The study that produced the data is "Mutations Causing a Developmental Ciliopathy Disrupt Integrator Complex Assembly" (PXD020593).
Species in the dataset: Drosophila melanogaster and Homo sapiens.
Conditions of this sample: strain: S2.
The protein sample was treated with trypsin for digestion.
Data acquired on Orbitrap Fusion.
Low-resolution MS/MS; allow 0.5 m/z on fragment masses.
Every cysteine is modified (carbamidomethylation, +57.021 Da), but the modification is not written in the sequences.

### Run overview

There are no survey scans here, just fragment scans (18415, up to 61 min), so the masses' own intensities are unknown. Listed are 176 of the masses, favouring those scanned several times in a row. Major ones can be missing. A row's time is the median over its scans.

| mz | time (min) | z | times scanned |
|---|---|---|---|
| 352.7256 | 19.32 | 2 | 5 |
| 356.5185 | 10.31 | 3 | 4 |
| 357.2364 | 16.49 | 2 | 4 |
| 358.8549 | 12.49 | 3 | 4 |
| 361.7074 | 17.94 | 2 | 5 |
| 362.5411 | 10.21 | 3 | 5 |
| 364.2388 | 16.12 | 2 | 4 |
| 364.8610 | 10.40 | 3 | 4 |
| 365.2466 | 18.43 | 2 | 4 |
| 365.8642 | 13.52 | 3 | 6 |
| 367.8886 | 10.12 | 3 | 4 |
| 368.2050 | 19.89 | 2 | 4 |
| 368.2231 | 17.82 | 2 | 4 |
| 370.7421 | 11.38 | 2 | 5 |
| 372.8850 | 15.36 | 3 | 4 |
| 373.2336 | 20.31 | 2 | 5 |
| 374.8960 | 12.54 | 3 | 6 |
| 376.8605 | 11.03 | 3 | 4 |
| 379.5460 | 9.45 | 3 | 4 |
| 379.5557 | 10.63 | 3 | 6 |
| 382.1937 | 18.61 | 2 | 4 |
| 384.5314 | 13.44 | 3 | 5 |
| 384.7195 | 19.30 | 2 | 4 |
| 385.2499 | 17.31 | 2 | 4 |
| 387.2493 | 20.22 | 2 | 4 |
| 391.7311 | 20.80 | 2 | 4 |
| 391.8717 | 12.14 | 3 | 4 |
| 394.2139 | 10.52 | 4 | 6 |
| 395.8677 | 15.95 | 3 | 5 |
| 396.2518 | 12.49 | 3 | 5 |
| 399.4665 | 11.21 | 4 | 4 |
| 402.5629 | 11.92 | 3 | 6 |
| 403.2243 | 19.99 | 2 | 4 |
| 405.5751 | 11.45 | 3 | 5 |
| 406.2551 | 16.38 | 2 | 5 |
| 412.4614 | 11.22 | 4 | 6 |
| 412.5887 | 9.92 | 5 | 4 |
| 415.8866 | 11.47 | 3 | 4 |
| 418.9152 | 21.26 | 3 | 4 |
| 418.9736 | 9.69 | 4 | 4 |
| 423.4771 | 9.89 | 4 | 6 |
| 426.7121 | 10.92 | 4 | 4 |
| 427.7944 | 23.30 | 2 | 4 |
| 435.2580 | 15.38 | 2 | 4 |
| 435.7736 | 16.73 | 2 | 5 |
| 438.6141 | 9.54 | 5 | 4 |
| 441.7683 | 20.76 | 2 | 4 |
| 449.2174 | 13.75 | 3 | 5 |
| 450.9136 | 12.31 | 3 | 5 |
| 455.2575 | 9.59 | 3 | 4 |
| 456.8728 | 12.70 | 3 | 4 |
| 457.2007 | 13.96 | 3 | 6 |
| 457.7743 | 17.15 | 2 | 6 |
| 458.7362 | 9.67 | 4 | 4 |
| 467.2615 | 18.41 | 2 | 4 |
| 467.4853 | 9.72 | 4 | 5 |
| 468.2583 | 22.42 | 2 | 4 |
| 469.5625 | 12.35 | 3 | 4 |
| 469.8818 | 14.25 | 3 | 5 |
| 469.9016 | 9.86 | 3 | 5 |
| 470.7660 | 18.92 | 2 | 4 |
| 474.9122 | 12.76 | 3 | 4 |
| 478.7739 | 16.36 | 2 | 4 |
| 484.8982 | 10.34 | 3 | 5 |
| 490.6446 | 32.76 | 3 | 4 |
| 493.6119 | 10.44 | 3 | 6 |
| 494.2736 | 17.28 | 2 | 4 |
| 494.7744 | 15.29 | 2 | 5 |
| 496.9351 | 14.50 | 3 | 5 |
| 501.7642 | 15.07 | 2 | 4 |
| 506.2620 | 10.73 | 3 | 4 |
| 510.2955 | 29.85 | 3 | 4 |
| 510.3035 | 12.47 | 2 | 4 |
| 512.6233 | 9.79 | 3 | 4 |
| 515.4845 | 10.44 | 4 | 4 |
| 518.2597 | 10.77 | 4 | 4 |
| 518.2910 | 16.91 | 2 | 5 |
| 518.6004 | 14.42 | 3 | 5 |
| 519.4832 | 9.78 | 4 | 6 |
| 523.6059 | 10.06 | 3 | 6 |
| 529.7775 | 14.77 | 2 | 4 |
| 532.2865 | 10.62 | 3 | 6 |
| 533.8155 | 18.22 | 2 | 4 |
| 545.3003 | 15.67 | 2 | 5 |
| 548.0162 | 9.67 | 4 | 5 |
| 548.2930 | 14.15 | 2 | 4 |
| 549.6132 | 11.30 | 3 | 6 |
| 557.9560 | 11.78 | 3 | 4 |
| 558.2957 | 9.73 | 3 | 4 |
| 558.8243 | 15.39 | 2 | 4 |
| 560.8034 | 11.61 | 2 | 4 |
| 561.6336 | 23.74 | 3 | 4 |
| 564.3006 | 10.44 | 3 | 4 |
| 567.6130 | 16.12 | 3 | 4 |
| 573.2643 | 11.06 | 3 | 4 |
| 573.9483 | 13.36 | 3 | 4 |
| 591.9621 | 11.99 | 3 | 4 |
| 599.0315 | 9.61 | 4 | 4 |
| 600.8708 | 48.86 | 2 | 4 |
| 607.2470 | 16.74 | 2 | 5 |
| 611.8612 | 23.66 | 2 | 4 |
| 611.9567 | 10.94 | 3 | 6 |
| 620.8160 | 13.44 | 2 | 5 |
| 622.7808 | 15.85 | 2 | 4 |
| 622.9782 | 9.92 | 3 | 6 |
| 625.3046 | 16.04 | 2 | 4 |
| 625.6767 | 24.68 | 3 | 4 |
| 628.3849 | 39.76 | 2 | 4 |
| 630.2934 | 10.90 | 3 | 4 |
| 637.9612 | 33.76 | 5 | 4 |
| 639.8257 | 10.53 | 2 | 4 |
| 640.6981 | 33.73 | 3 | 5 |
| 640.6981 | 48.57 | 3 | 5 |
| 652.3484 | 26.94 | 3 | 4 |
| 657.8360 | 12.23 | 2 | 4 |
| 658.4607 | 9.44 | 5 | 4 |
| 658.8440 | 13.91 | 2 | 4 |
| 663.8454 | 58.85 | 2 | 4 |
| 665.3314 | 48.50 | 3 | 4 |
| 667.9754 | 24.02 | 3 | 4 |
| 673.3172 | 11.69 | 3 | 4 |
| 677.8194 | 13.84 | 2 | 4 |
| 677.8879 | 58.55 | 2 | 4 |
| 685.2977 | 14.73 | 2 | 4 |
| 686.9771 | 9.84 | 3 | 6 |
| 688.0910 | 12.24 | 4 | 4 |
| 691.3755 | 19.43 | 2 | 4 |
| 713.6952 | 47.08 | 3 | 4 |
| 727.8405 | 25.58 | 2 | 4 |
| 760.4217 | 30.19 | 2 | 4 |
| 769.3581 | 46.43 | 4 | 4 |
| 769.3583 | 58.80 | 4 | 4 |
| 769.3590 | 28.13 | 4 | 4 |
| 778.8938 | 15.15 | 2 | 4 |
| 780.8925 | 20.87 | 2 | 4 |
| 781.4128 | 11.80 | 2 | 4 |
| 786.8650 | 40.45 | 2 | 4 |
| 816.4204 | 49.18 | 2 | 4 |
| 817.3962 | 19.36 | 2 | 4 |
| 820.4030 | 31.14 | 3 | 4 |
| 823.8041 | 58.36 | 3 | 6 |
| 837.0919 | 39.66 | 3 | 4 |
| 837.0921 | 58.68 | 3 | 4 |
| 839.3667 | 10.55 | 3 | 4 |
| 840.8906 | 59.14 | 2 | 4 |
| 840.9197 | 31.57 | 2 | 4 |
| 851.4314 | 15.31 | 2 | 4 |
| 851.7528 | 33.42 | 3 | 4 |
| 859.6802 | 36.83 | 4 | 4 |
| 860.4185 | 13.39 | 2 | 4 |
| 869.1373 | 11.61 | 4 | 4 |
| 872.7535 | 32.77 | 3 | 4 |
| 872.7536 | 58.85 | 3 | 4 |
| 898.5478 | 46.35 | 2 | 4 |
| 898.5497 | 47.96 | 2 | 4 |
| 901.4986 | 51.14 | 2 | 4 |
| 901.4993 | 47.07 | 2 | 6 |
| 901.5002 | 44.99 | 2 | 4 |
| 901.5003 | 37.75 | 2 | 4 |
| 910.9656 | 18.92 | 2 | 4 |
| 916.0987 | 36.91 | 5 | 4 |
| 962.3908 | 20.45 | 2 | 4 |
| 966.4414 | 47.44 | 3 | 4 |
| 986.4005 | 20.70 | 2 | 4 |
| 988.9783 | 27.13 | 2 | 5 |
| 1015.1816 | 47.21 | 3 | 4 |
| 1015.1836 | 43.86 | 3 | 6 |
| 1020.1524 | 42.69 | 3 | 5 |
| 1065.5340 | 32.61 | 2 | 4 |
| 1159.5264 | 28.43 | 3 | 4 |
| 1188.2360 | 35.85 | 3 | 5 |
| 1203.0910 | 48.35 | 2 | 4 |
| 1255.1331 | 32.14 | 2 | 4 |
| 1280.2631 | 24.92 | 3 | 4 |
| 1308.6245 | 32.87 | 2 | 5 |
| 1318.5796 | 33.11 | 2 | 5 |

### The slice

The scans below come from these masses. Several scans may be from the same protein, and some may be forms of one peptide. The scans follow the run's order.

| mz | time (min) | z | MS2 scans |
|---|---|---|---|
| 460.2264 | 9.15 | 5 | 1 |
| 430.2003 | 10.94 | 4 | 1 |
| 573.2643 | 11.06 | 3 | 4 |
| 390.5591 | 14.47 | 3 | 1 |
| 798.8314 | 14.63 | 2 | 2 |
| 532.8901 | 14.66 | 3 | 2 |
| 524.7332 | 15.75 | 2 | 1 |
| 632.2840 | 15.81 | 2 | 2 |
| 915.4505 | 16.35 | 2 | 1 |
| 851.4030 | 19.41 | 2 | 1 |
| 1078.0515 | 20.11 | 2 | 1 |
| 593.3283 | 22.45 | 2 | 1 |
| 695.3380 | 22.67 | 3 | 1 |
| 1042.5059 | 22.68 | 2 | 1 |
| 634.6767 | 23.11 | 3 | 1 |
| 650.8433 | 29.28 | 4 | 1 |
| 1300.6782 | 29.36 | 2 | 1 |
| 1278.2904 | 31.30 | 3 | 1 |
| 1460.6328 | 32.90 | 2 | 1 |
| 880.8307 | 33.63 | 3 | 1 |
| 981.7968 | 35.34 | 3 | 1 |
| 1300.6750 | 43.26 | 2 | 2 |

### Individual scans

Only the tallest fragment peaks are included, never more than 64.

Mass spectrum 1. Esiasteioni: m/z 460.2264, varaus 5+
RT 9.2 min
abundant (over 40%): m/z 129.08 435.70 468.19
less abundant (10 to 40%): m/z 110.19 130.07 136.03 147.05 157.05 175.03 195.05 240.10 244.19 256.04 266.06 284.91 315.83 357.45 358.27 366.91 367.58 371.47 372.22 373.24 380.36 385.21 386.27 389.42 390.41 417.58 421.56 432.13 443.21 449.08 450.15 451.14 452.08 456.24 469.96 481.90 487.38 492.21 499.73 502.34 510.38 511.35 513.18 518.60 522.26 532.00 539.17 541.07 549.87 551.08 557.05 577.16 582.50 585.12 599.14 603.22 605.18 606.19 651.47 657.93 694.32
Peak labels: 129.08: a_1 or y_1-H2O, 147.05: y_1, 256.04: b_2, 435.70: b_7++, 468.19: b_4, 549.87: b_9++, 557.05: y_5 or y_10++, 605.18: b_5, 606.19: b_5 M+1, 657.93: y_12++, 694.32: y_6
ID: RVPDHHQLDSDTTTHSHSVK, secure, 99%
Source protein: Toutatis, isoform E (tou, A8DYA3)

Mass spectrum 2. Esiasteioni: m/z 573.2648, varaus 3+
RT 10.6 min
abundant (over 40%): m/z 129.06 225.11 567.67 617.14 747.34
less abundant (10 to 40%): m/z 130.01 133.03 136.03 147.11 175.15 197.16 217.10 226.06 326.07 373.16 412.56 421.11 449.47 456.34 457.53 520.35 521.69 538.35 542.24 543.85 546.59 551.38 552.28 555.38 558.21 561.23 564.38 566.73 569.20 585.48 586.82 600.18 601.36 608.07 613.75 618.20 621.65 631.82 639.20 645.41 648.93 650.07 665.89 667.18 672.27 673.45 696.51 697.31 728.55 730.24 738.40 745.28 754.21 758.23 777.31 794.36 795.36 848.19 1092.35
Peak labels: 129.06: y_1-H2O, 147.11: y_1, 225.11: b_2, 326.07: b_3, 421.11: y_3, 520.35: y_4, 546.59: y_9++, 551.38: b_10++, 600.18: y_5-NH3 or b_11++, 617.14: y_5, 618.20: y_5 M+1, 747.34: y_13++, 777.31: y_6, 848.19: y_7, 1092.35: y_9
ID: SHTGDKPFACPVCNK, secure, 99%
Source protein: Zinc finger protein ZIPIC (ZIPIC, Q9VAB8)

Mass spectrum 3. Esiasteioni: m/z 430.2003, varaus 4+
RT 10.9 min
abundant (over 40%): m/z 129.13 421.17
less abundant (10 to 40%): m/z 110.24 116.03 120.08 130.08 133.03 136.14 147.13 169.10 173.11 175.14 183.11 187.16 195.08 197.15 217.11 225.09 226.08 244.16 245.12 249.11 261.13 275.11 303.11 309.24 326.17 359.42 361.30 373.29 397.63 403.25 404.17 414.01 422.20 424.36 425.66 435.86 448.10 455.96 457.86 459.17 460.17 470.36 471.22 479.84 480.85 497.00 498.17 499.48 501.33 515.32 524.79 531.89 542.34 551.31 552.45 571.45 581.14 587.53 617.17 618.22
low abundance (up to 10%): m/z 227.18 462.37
The same neutral mass as scan 2, at another charge and at about the same time. The peaks in common include that scan's b_2, b_3, b_10++, y_1 and y_3.
Peak labels: 120.08: imm. F, 129.13: y_1-H2O, 147.13: y_1, 225.09: b_2, 244.16: y_2-NH3, 261.13: y_2, 326.17: b_3, 404.17: y_3-NH3, 421.17: y_3, 422.20: y_3 M+1, 435.86: b_8++, 471.22: b_9++, 498.17: b_5 or y_8++, 551.31: b_10++
ID: SHTGDKPFACPVCNK, secure, 99%
Source protein: Zinc finger protein ZIPIC (ZIPIC, Q9VAB8)

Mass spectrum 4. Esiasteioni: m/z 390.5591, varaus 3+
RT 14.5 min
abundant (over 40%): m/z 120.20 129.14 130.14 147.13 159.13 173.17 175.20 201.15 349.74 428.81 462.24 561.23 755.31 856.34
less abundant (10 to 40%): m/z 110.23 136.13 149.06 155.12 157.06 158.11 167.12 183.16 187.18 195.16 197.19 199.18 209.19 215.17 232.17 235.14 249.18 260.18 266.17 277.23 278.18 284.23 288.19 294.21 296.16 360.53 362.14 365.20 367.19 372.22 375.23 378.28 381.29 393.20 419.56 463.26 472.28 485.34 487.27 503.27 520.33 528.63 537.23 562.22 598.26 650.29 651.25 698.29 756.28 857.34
Peak labels: 110.23: imm. H, 157.06: y_1-H2O, 173.17: a_2, 175.20: y_1, 201.15: b_2, 296.16: b_3-H2O or b_6-H2O++, 349.74: y_6++, 375.23: y_3, 378.28: y_7++, 428.81: y_8++, 462.24: y_4, 463.26: y_4 M+1, 472.28: b_5, 485.34: y_9++, 528.63: y_10++, 561.23: y_5, 562.22: y_5 M+1, 698.29: y_6, 755.31: y_7, 756.28: y_7 M+1, 856.34: y_8, 857.34: y_8 M+1
ID: LSLTGHVSTVR, secure, 99%
Source protein: Pleiotropic regulator 1 (Tango4, Q9VYQ9)

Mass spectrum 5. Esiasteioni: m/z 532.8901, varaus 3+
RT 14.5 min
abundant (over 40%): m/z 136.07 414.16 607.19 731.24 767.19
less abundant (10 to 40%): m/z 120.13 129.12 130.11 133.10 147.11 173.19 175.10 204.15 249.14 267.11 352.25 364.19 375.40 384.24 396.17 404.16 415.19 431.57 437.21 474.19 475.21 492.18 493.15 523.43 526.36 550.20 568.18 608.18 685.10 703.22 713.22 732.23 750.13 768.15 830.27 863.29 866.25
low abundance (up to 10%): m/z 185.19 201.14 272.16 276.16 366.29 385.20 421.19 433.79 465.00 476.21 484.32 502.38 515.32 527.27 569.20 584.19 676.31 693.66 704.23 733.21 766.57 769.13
Peak labels: 120.13: imm. F, 129.12: y_1-H2O, 136.07: imm. Y, 147.11: y_1, 204.15: y_2, 267.11: b_2, 364.19: y_3, 366.29: b_6++, 384.24: y_6++, 414.16: b_3, 415.19: b_3 M+1, 433.79: y_7++, 474.19: y_4-H2O, 492.18: y_4, 515.32: y_8++, 550.20: b_5-H2O, 568.18: b_5, 569.20: b_5 M+1, 607.19: y_5, 608.18: y_5 M+1, 713.22: b_6-H2O, 731.24: b_6, 732.23: b_6 M+1, 767.19: y_6, 768.15: y_6 M+1, 830.27: b_7, 866.25: y_7
ID: EHFPGYVCDQCGK, secure, 99%
Source protein: Zinc finger protein ZIPIC (ZIPIC, Q9VAB8)

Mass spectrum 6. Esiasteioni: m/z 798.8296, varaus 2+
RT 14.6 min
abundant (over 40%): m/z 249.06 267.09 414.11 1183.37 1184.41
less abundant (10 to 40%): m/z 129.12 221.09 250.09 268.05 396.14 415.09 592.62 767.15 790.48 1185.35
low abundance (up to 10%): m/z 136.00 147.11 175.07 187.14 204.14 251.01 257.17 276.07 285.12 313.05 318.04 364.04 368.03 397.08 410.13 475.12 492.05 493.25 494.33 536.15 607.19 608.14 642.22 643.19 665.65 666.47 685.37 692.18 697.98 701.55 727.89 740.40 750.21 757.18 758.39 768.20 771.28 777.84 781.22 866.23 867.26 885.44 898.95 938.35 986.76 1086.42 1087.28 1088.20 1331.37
Same neutral mass as scan 5, at another charge and at about the same time. Shared peaks include scan 5's b_3, y_1, y_2, y_3, y_4, y_5, y_6 and y_7.
Peak labels: 129.12: y_1-H2O, 136.00: imm. Y, 147.11: y_1, 204.14: y_2, 249.06: b_2-H2O, 267.09: b_2, 364.04: y_3, 396.14: b_3-H2O, 414.11: b_3, 415.09: b_3 M+1, 475.12: y_4-NH3, 492.05: y_4, 592.62: y_10++, 607.19: y_5, 665.65: y_11++, 750.21: y_6-NH3, 767.15: y_6, 768.20: y_6 M+1, 790.48: parent-NH3++, 866.23: y_7, 867.26: y_7 M+1, 1086.42: y_9, 1183.37: y_10, 1184.41: y_10 M+1
ID: EHFPGYVCDQCGK, secure, 99%
Source protein: Zinc finger protein ZIPIC (ZIPIC, Q9VAB8)

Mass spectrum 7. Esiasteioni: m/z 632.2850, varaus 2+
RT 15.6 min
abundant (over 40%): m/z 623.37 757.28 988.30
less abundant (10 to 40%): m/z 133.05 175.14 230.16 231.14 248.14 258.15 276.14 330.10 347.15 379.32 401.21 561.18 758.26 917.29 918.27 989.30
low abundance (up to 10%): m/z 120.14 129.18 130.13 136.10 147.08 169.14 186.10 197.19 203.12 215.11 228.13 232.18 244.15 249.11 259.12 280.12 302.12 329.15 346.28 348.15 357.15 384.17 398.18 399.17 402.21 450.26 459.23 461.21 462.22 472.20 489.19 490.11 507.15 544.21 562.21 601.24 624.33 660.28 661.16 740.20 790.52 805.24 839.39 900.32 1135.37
Peak labels: 120.14: imm. F, 175.14: y_1, 248.14: a_2, 258.15: b_2-H2O, 276.14: b_2, 329.15: b_3-H2O, 330.10: b_3-NH3, 347.15: b_3, 379.32: y_6++, 384.17: y_3-NH3, 401.21: y_3, 402.21: y_3 M+1, 459.23: y_7++, 489.19: b_4-H2O, 507.15: b_4, 544.21: y_4-NH3, 561.18: y_4, 562.21: y_4 M+1, 623.37: parent-H2O++, 660.28: y_5, 661.16: y_5 M+1, 757.28: y_6, 758.26: y_6 M+1, 900.32: y_7-NH3, 917.29: y_7, 918.27: y_7 M+1, 988.30: y_8, 989.30: y_8 M+1
ID: QFACPVCPER, secure, 99%
Source protein: Zinc finger protein ZIPIC (ZIPIC, Q9VAB8)

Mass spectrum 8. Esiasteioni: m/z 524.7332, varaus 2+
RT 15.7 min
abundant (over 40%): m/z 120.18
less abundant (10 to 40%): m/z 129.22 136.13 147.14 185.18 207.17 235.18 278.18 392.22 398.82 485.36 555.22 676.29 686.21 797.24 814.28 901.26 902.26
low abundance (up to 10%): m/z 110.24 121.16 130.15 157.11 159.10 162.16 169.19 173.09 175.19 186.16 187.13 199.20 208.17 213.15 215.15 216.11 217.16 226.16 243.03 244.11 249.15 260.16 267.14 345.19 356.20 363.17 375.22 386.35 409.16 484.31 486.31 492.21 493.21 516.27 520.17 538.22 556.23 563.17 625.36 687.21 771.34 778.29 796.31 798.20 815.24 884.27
Peak labels: 136.13: imm. Y, 147.14: y_1, 207.17: a_2, 235.18: b_2, 260.16: y_2-H2O, 278.18: y_2, 345.19: b_3-H2O, 363.17: b_3, 375.22: y_3-NH3, 392.22: y_3, 538.22: y_4-NH3, 555.22: y_4, 556.23: y_4 M+1, 686.21: y_5, 687.21: y_5 M+1, 771.34: b_6, 797.24: y_6-NH3, 798.20: y_6-NH3 M+1, 814.28: y_6, 815.24: y_6 M+1, 901.26: y_7
ID: FSQMYNMK, secure, 99%
Source protein: Zinc finger protein ZIPIC (ZIPIC, Q9VAB8)

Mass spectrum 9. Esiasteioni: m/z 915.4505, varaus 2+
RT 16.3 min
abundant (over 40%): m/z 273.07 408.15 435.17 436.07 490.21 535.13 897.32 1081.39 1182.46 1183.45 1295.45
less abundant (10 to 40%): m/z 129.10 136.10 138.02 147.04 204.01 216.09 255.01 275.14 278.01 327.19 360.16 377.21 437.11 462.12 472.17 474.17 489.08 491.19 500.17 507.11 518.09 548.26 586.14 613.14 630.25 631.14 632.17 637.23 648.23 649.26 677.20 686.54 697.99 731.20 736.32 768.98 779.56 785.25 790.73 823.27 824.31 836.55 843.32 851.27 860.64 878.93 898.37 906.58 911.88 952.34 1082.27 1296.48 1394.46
Peak labels: 136.10: imm. Y, 147.04: y_1, 255.01: b_3-H2O, 273.07: b_3, 275.14: y_2, 435.17: y_3, 436.07: b_4, 437.11: b_4 M+1, 507.11: a_5, 518.09: b_5-NH3, 535.13: b_5, 548.26: y_4, 630.25: b_6-H2O, 648.23: b_6, 649.26: y_5, 697.99: y_12++, 731.20: b_7-H2O, 736.32: y_6, 779.56: y_13++, 823.27: y_7, 824.31: y_7 M+1, 836.55: y_14++, 906.58: parent-H2O++, 952.34: y_8, 1081.39: y_9, 1082.27: y_9 M+1, 1182.46: y_10, 1183.45: y_10 M+1, 1295.45: y_11, 1296.48: y_11 M+1
ID: GTNYVLTEESSTICKK, secure, 99%
Source protein: Zinc finger protein ZIPIC (ZIPIC, Q9VAB8)

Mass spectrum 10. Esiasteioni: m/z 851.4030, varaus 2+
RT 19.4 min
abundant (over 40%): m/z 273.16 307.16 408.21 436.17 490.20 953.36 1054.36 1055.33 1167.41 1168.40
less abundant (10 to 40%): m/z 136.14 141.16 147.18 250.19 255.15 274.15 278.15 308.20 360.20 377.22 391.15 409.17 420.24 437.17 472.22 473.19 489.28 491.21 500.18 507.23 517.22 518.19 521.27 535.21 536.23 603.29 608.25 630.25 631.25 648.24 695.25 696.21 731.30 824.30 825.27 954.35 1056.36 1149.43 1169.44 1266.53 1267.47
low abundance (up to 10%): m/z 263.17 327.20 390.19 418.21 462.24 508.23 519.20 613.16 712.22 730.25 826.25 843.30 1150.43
Compared with scan 9, this peptide measures about 128.10 Da lighter. The peaks in common include scan 9's b_3, b_4, b_5, b_6 and y_1. Shifted by that mass: scan 9's y_3 to 307.16 (y_2 here), y_4 to 420.24 (y_3 here), y_5 to 521.27 (y_4 here), y_6 to 608.25 (y_5 here), y_7 to 695.25 (y_6 here).
Peak labels: 136.14: imm. Y, 147.18: y_1, 255.15: b_3-H2O, 273.16: b_3, 307.16: y_2, 408.21: a_4, 418.21: b_4-H2O, 420.24: y_3, 436.17: b_4, 437.17: b_4 M+1, 507.23: a_5, 517.22: b_5-H2O, 518.19: b_5-NH3, 519.20: b_5-NH3 M+1, 521.27: y_4, 535.21: b_5, 536.23: b_5 M+1, 608.25: y_5, 630.25: b_6-H2O, 631.25: b_6-NH3, 648.24: b_6, 695.25: y_6, 696.21: y_6 M+1, 731.30: b_7-H2O, 824.30: y_7, 825.27: y_7 M+1, 953.36: y_8, 954.35: y_8 M+1, 1054.36: y_9, 1055.33: y_9 M+1, 1167.41: y_10, 1168.40: y_10 M+1, 1266.53: y_11, 1267.47: y_11 M+1
ID: GTNYVLTEESSTICK, secure, 99%
Source protein: Zinc finger protein ZIPIC (ZIPIC, Q9VAB8)

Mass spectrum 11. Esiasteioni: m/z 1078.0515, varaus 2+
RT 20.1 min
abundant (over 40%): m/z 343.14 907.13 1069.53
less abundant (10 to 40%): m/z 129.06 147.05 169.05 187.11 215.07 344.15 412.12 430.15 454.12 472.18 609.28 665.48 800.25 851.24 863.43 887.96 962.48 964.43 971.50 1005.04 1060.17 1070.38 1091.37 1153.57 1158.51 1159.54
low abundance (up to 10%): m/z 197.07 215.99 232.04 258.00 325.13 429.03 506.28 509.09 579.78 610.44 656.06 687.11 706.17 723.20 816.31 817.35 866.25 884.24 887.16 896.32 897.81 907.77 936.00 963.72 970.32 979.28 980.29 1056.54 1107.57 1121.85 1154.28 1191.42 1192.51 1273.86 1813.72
Peak labels: 129.06: y_1-H2O, 147.05: y_1, 187.11: a_2, 197.07: b_2-H2O, 215.07: b_2, 325.13: b_3-H2O or y_3-H2O, 343.14: y_3 or b_3, 412.12: b_4-H2O, 430.15: b_4, 454.12: y_4-H2O, 472.18: y_4, 579.78: y_10++, 609.28: y_5, 706.17: y_6-NH3, 723.20: y_6, 851.24: y_7, 863.43: y_15++, 866.25: b_8-H2O, 884.24: b_8, 907.13: y_16++ or b_16++, 964.43: y_8, 1005.04: b_18++, 1158.51: y_10, 1159.54: y_10 M+1, 1191.42: b_11
ID: TLQSYSGFIGHLQNHEPVK, secure, 99%
Source protein: Zinc finger protein ZIPIC (ZIPIC, Q9VAB8)

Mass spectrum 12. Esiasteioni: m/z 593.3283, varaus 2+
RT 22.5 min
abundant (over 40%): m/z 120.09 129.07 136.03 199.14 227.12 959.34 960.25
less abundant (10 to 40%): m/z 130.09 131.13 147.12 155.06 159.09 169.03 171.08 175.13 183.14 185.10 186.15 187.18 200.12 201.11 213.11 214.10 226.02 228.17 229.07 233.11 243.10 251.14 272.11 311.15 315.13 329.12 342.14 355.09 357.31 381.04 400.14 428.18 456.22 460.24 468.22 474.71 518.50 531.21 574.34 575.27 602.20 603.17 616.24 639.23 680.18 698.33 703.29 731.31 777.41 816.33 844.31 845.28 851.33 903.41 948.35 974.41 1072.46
Peak labels: 175.13: y_1, 199.14: a_2, 227.12: b_2, 342.14: b_3, 400.14: y_3-NH3, 531.21: y_4, 602.20: y_5, 603.17: y_5 M+1, 731.31: y_6, 844.31: y_7, 845.28: y_7 M+1, 959.34: y_8, 960.25: y_8 M+1, 1072.46: y_9
ID: IIDLEANIER, secure, 99%
Source protein: Toutatis, isoform E (tou, A8DYA3)

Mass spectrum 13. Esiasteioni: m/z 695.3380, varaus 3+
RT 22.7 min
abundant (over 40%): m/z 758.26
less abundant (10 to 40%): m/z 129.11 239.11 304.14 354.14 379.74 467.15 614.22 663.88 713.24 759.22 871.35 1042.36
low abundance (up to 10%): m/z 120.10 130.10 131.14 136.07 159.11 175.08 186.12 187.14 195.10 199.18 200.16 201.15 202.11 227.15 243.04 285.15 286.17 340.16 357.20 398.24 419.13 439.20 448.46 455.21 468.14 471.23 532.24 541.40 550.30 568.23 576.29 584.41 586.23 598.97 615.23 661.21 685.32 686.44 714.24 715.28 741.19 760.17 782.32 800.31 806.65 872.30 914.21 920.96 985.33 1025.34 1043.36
Peak labels: 175.08: y_1, 239.11: b_2, 304.14: y_2, 354.14: b_3, 357.20: b_6++, 379.74: y_6++, 419.13: y_3, 439.20: a_4, 467.15: b_4, 468.14: b_4 M+1, 532.24: y_4, 550.30: b_10++, 614.22: b_5, 615.23: b_5 M+1, 661.21: y_5, 663.88: b_12++, 685.32: a_6, 713.24: b_6, 714.24: b_6 M+1, 758.26: y_6, 759.22: y_6 M+1, 782.32: b_7-H2O, 800.31: b_7, 871.35: y_7, 872.30: y_7 M+1, 985.33: y_8, 1042.36: y_9 or b_9
ID: THDLFVSNQGNLPEIDER, secure, 99%
Source protein: Pleiotropic regulator 1 (Tango4, Q9VYQ9)

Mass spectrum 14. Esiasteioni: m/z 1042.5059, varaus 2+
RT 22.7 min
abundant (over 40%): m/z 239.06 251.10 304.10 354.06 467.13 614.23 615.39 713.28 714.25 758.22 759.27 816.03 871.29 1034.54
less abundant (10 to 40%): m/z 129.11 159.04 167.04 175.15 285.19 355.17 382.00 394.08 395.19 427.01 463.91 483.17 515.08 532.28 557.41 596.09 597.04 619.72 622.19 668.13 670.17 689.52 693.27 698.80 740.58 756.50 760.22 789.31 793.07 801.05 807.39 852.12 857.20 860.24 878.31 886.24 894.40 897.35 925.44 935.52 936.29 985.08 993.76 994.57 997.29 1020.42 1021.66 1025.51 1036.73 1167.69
The same neutral mass as scan 13, at another charge and at about the same time. Shared peaks include that scan's b_4, b_5, b_6, y_1, y_2, y_4, y_6 and y_7.
Peak labels: 175.15: y_1, 239.06: b_2, 304.10: y_2, 354.06: b_3, 355.17: b_3 M+1, 467.13: b_4, 515.08: y_4-NH3, 532.28: y_4, 614.23: b_5, 713.28: b_6, 758.22: y_6, 871.29: y_7, 897.35: b_8-NH3
ID: THDLFVSNQGNLPEIDER, secure, 99%
Source protein: Pleiotropic regulator 1 (Tango4, Q9VYQ9)

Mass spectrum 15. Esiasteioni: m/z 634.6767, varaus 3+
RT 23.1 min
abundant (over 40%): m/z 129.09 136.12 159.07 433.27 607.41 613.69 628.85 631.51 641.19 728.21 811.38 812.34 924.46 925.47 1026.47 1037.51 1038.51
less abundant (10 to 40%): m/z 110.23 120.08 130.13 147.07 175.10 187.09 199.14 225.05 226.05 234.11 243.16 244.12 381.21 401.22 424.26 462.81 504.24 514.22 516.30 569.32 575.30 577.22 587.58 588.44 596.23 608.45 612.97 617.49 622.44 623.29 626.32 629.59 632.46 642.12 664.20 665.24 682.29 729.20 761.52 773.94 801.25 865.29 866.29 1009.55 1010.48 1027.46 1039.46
Peak labels: 129.09: y_1-H2O, 136.12: imm. Y, 147.07: y_1, 234.11: y_2, 381.21: y_3, 433.27: y_7++, 462.81: b_8++, 569.32: b_5, 622.44: b_11-H2O++, 623.29: y_5-H2O or b_11-NH3++, 628.85: parent-H2O+++, 631.51: b_11++, 641.19: y_5, 642.12: y_5 M+1, 682.29: b_6, 728.21: y_6, 729.20: y_6 M+1, 761.52: b_13++, 811.38: b_7, 812.34: b_7 M+1, 865.29: y_7, 866.29: y_7 M+1, 924.46: b_8, 925.47: b_8 M+1, 1037.51: b_9, 1038.51: b_9 M+1
ID: LRGEILELIHSPYM(ox)SK, secure, 99%
Source protein: Zinc finger protein ZIPIC (ZIPIC, Q9VAB8)

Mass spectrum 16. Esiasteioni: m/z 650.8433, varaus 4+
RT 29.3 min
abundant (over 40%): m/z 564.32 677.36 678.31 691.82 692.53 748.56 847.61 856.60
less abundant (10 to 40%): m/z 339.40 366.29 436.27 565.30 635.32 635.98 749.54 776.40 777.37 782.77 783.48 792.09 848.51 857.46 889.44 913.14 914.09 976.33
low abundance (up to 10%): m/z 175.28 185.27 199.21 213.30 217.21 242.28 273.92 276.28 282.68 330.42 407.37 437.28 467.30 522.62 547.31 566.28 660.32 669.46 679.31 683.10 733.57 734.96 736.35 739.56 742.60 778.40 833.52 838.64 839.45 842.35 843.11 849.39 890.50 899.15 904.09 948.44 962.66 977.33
Peak labels: 175.28: y_1, 276.28: y_2, 339.40: y_5++, 366.29: b_3, 436.27: y_3, 437.28: y_3 M+1, 467.30: b_4, 547.31: y_4-NH3, 564.32: y_4, 565.30: y_4 M+1, 635.32: b_12++, 677.36: y_5, 678.31: y_5 M+1, 691.82: b_13++, 748.56: b_14++, 776.40: y_6, 777.37: y_6 M+1, 792.09: b_15++, 847.61: b_16-H2O++, 856.60: b_16++, 889.44: y_7, 890.50: y_7 M+1, 913.14: b_17++, 962.66: b_18++, 976.33: b_9, 977.33: b_9 M+1
ID: DIHTDTVGHPPVLISELVLQCTR, secure, 99%
Source protein: Zinc finger protein ZIPIC (ZIPIC, Q9VAB8)

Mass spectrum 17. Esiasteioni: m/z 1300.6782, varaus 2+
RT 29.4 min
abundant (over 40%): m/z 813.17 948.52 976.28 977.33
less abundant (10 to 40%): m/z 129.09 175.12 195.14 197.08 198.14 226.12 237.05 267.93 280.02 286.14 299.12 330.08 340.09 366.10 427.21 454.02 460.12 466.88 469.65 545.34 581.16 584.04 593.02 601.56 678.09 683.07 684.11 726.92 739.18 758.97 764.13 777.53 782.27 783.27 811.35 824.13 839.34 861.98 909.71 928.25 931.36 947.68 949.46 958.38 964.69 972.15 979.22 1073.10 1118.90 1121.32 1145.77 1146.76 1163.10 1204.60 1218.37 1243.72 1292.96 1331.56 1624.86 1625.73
Same neutral mass as scan 16, in a different charge state and at about the same time. Shared peaks include scan 16's b_3, b_9 and y_1.
Peak labels: 175.12: y_1, 366.10: b_3, 683.07: b_6, 684.11: b_6 M+1, 782.27: b_7, 811.35: a_8, 813.17: y_14++, 839.34: b_8, 948.52: a_9, 958.38: b_9-H2O, 976.28: b_9, 977.33: b_9 M+1, 1163.10: b_21++, 1218.37: y_10, 1331.56: y_11, 1624.86: y_14
ID: DIHTDTVGHPPVLISELVLQCTR, secure, 99%
Source protein: Zinc finger protein ZIPIC (ZIPIC, Q9VAB8)

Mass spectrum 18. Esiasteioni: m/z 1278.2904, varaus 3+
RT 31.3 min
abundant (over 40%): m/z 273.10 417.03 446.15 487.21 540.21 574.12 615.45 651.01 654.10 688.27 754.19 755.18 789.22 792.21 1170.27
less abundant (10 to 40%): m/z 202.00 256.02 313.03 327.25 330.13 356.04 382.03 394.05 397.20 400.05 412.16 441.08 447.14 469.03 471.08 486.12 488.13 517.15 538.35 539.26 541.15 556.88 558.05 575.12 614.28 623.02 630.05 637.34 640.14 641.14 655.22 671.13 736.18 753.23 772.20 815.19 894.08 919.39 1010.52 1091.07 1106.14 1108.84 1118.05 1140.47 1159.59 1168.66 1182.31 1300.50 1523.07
Peak labels: 202.00: b_2, 256.02: b_3-NH3, 273.10: b_3, 313.03: b_4-NH3, 330.13: b_4, 400.05: b_5-NH3, 417.03: b_5, 446.15: y_4, 447.14: y_4 M+1, 486.12: b_6-H2O, 574.12: y_5, 615.45: y_11++, 651.01: y_12++, 688.27: b_8, 789.22: b_9, 792.21: y_7, 1108.84: y_20++, 1168.66: y_35+++, 1300.50: y_12, 1523.07: y_30++
ID: SNAGSSALTPSGAVGSASNPITIDDFDAPLNLSMKPSDK, probable, 90%
Source protein: Toutatis, isoform E (tou, A8DYA3)

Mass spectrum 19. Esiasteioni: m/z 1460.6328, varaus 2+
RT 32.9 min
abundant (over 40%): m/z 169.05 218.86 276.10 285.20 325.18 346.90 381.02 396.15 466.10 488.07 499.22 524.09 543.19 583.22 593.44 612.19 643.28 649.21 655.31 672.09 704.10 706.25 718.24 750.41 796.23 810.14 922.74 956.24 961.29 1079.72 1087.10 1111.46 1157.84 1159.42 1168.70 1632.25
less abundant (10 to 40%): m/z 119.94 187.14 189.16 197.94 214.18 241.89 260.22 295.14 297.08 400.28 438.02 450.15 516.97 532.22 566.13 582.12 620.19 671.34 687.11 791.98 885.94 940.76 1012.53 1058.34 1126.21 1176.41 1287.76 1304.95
Peak labels: 276.10: b_2, 543.19: b_5, 643.28: a_6, 649.21: y_6, 671.34: b_6, 796.23: y_7, 956.24: y_8, 1287.76: y_24++
ID: FQAPVQPGSMDSEAGIFAMCFDQSGSR, probable, 90%
Source protein: Pleiotropic regulator 1 (Tango4, Q9VYQ9)

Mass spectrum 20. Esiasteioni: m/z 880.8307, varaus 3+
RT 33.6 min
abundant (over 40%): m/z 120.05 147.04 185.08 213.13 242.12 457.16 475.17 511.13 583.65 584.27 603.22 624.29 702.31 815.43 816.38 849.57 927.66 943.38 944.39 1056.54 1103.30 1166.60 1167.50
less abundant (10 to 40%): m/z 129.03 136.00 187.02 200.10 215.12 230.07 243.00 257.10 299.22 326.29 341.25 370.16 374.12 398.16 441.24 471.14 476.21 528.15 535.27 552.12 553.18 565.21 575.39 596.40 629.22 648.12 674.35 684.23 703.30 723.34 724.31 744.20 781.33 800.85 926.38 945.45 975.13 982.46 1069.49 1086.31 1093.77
Peak labels: 120.05: imm. F, 129.03: y_1-H2O, 147.04: y_1, 185.08: a_2, 213.13: b_2, 374.12: y_3, 475.17: y_4, 476.21: y_4 M+1, 511.13: b_5, 596.40: a_6, 603.22: y_5, 624.29: b_6, 629.22: b_12++, 702.31: y_6, 703.30: y_6 M+1, 723.34: b_7, 815.43: y_7, 849.57: b_16++, 943.38: y_8, 1056.54: y_9
ID: IVLQGLVGNDFTAQQLQLVQTQVK, secure, 99%
Source protein: Nucleosome-remodeling factor subunit NURF301 (E(bx), Q9W0T1)

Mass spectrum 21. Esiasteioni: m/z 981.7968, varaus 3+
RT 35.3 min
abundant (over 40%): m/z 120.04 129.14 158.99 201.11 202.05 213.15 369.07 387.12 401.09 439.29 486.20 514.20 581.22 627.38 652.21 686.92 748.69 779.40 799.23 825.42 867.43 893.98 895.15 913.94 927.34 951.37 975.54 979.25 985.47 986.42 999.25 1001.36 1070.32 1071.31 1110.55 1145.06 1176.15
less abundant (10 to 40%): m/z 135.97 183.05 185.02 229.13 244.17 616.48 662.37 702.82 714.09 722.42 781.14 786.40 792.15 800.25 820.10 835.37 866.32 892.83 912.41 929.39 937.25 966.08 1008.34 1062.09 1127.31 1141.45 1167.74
Peak labels: 120.04: imm. F, 135.97: imm. Y, 158.99: imm. W, 202.05: b_2, 387.12: b_4, 581.22: y_4, 652.21: y_5, 702.82: b_17++, 799.23: y_6, 912.41: y_7, 1070.32: y_9, 1141.45: y_10
ID: NSNAGGGGGAGGPHDPTGLLDAASLFAYWGR, probable, 90%
Source protein: Toutatis, isoform E (tou, A8DYA3)

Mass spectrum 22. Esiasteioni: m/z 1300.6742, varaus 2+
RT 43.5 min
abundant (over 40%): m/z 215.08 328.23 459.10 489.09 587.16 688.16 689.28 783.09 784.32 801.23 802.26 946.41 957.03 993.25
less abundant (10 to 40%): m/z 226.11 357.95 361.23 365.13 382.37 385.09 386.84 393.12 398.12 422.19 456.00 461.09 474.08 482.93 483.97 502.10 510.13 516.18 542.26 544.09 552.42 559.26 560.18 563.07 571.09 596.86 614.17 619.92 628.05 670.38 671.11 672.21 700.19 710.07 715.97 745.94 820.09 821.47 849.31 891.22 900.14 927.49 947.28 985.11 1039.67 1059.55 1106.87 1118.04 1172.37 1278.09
Peak labels: nothing assigned
ID: none found

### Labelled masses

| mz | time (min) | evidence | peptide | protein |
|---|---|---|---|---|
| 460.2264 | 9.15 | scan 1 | RVPDHHQLDSDTTTHSHSVK | tou |
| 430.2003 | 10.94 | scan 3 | SHTGDKPFACPVCNK | ZIPIC |
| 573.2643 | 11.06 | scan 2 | SHTGDKPFACPVCNK | ZIPIC |
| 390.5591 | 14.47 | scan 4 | LSLTGHVSTVR | Tango4 |
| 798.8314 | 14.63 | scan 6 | EHFPGYVCDQCGK | ZIPIC |
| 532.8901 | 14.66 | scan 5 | EHFPGYVCDQCGK | ZIPIC |
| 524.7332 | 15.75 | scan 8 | FSQMYNMK | ZIPIC |
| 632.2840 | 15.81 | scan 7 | QFACPVCPER | ZIPIC |
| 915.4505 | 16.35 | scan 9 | GTNYVLTEESSTICKK | ZIPIC |
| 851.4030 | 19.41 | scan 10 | GTNYVLTEESSTICK | ZIPIC |
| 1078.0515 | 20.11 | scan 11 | TLQSYSGFIGHLQNHEPVK | ZIPIC |
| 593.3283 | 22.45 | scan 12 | IIDLEANIER | tou |
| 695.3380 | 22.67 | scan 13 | THDLFVSNQGNLPEIDER | Tango4 |
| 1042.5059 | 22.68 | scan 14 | THDLFVSNQGNLPEIDER | Tango4 |
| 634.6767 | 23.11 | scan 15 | LRGEILELIHSPYM(ox)SK | ZIPIC |
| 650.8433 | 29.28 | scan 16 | DIHTDTVGHPPVLISELVLQCTR | ZIPIC |
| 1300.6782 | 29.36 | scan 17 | DIHTDTVGHPPVLISELVLQCTR | ZIPIC |
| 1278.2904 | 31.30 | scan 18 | SNAGSSALTPSGAVGSASNPITIDDFDAPLNLSMKPSDK | tou |
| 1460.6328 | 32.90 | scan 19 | FQAPVQPGSMDSEAGIFAMCFDQSGSR | Tango4 |
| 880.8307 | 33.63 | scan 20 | IVLQGLVGNDFTAQQLQLVQTQVK | E(bx) |
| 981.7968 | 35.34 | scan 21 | NSNAGGGGGAGGPHDPTGLLDAASLFAYWGR | tou |
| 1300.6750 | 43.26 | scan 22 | unlabelled | - |

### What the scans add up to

- Scans 1, 12, 18 and 21: 4 peptides of Toutatis, isoform E (tou, A8DYA3). These scans cover residues 17-47, 729-767, 1375-1394 and 2322-2331 of its 3131 residues.
- Scans 2, 3, 5, 6, 7, 8, 9, 10, 11, 15, 16 and 17: 9 peptides of Zinc finger protein ZIPIC (ZIPIC, Q9VAB8). These scans cover residues 15-53, 71-86, 279-320, 390-404 and 406-413 of its 457 residues.
- Scans 4, 13, 14 and 19: 3 peptides of Pleiotropic regulator 1 (Tango4, Q9VYQ9). These scans cover residues 22-39, 208-218 and 418-444 of its 482 residues.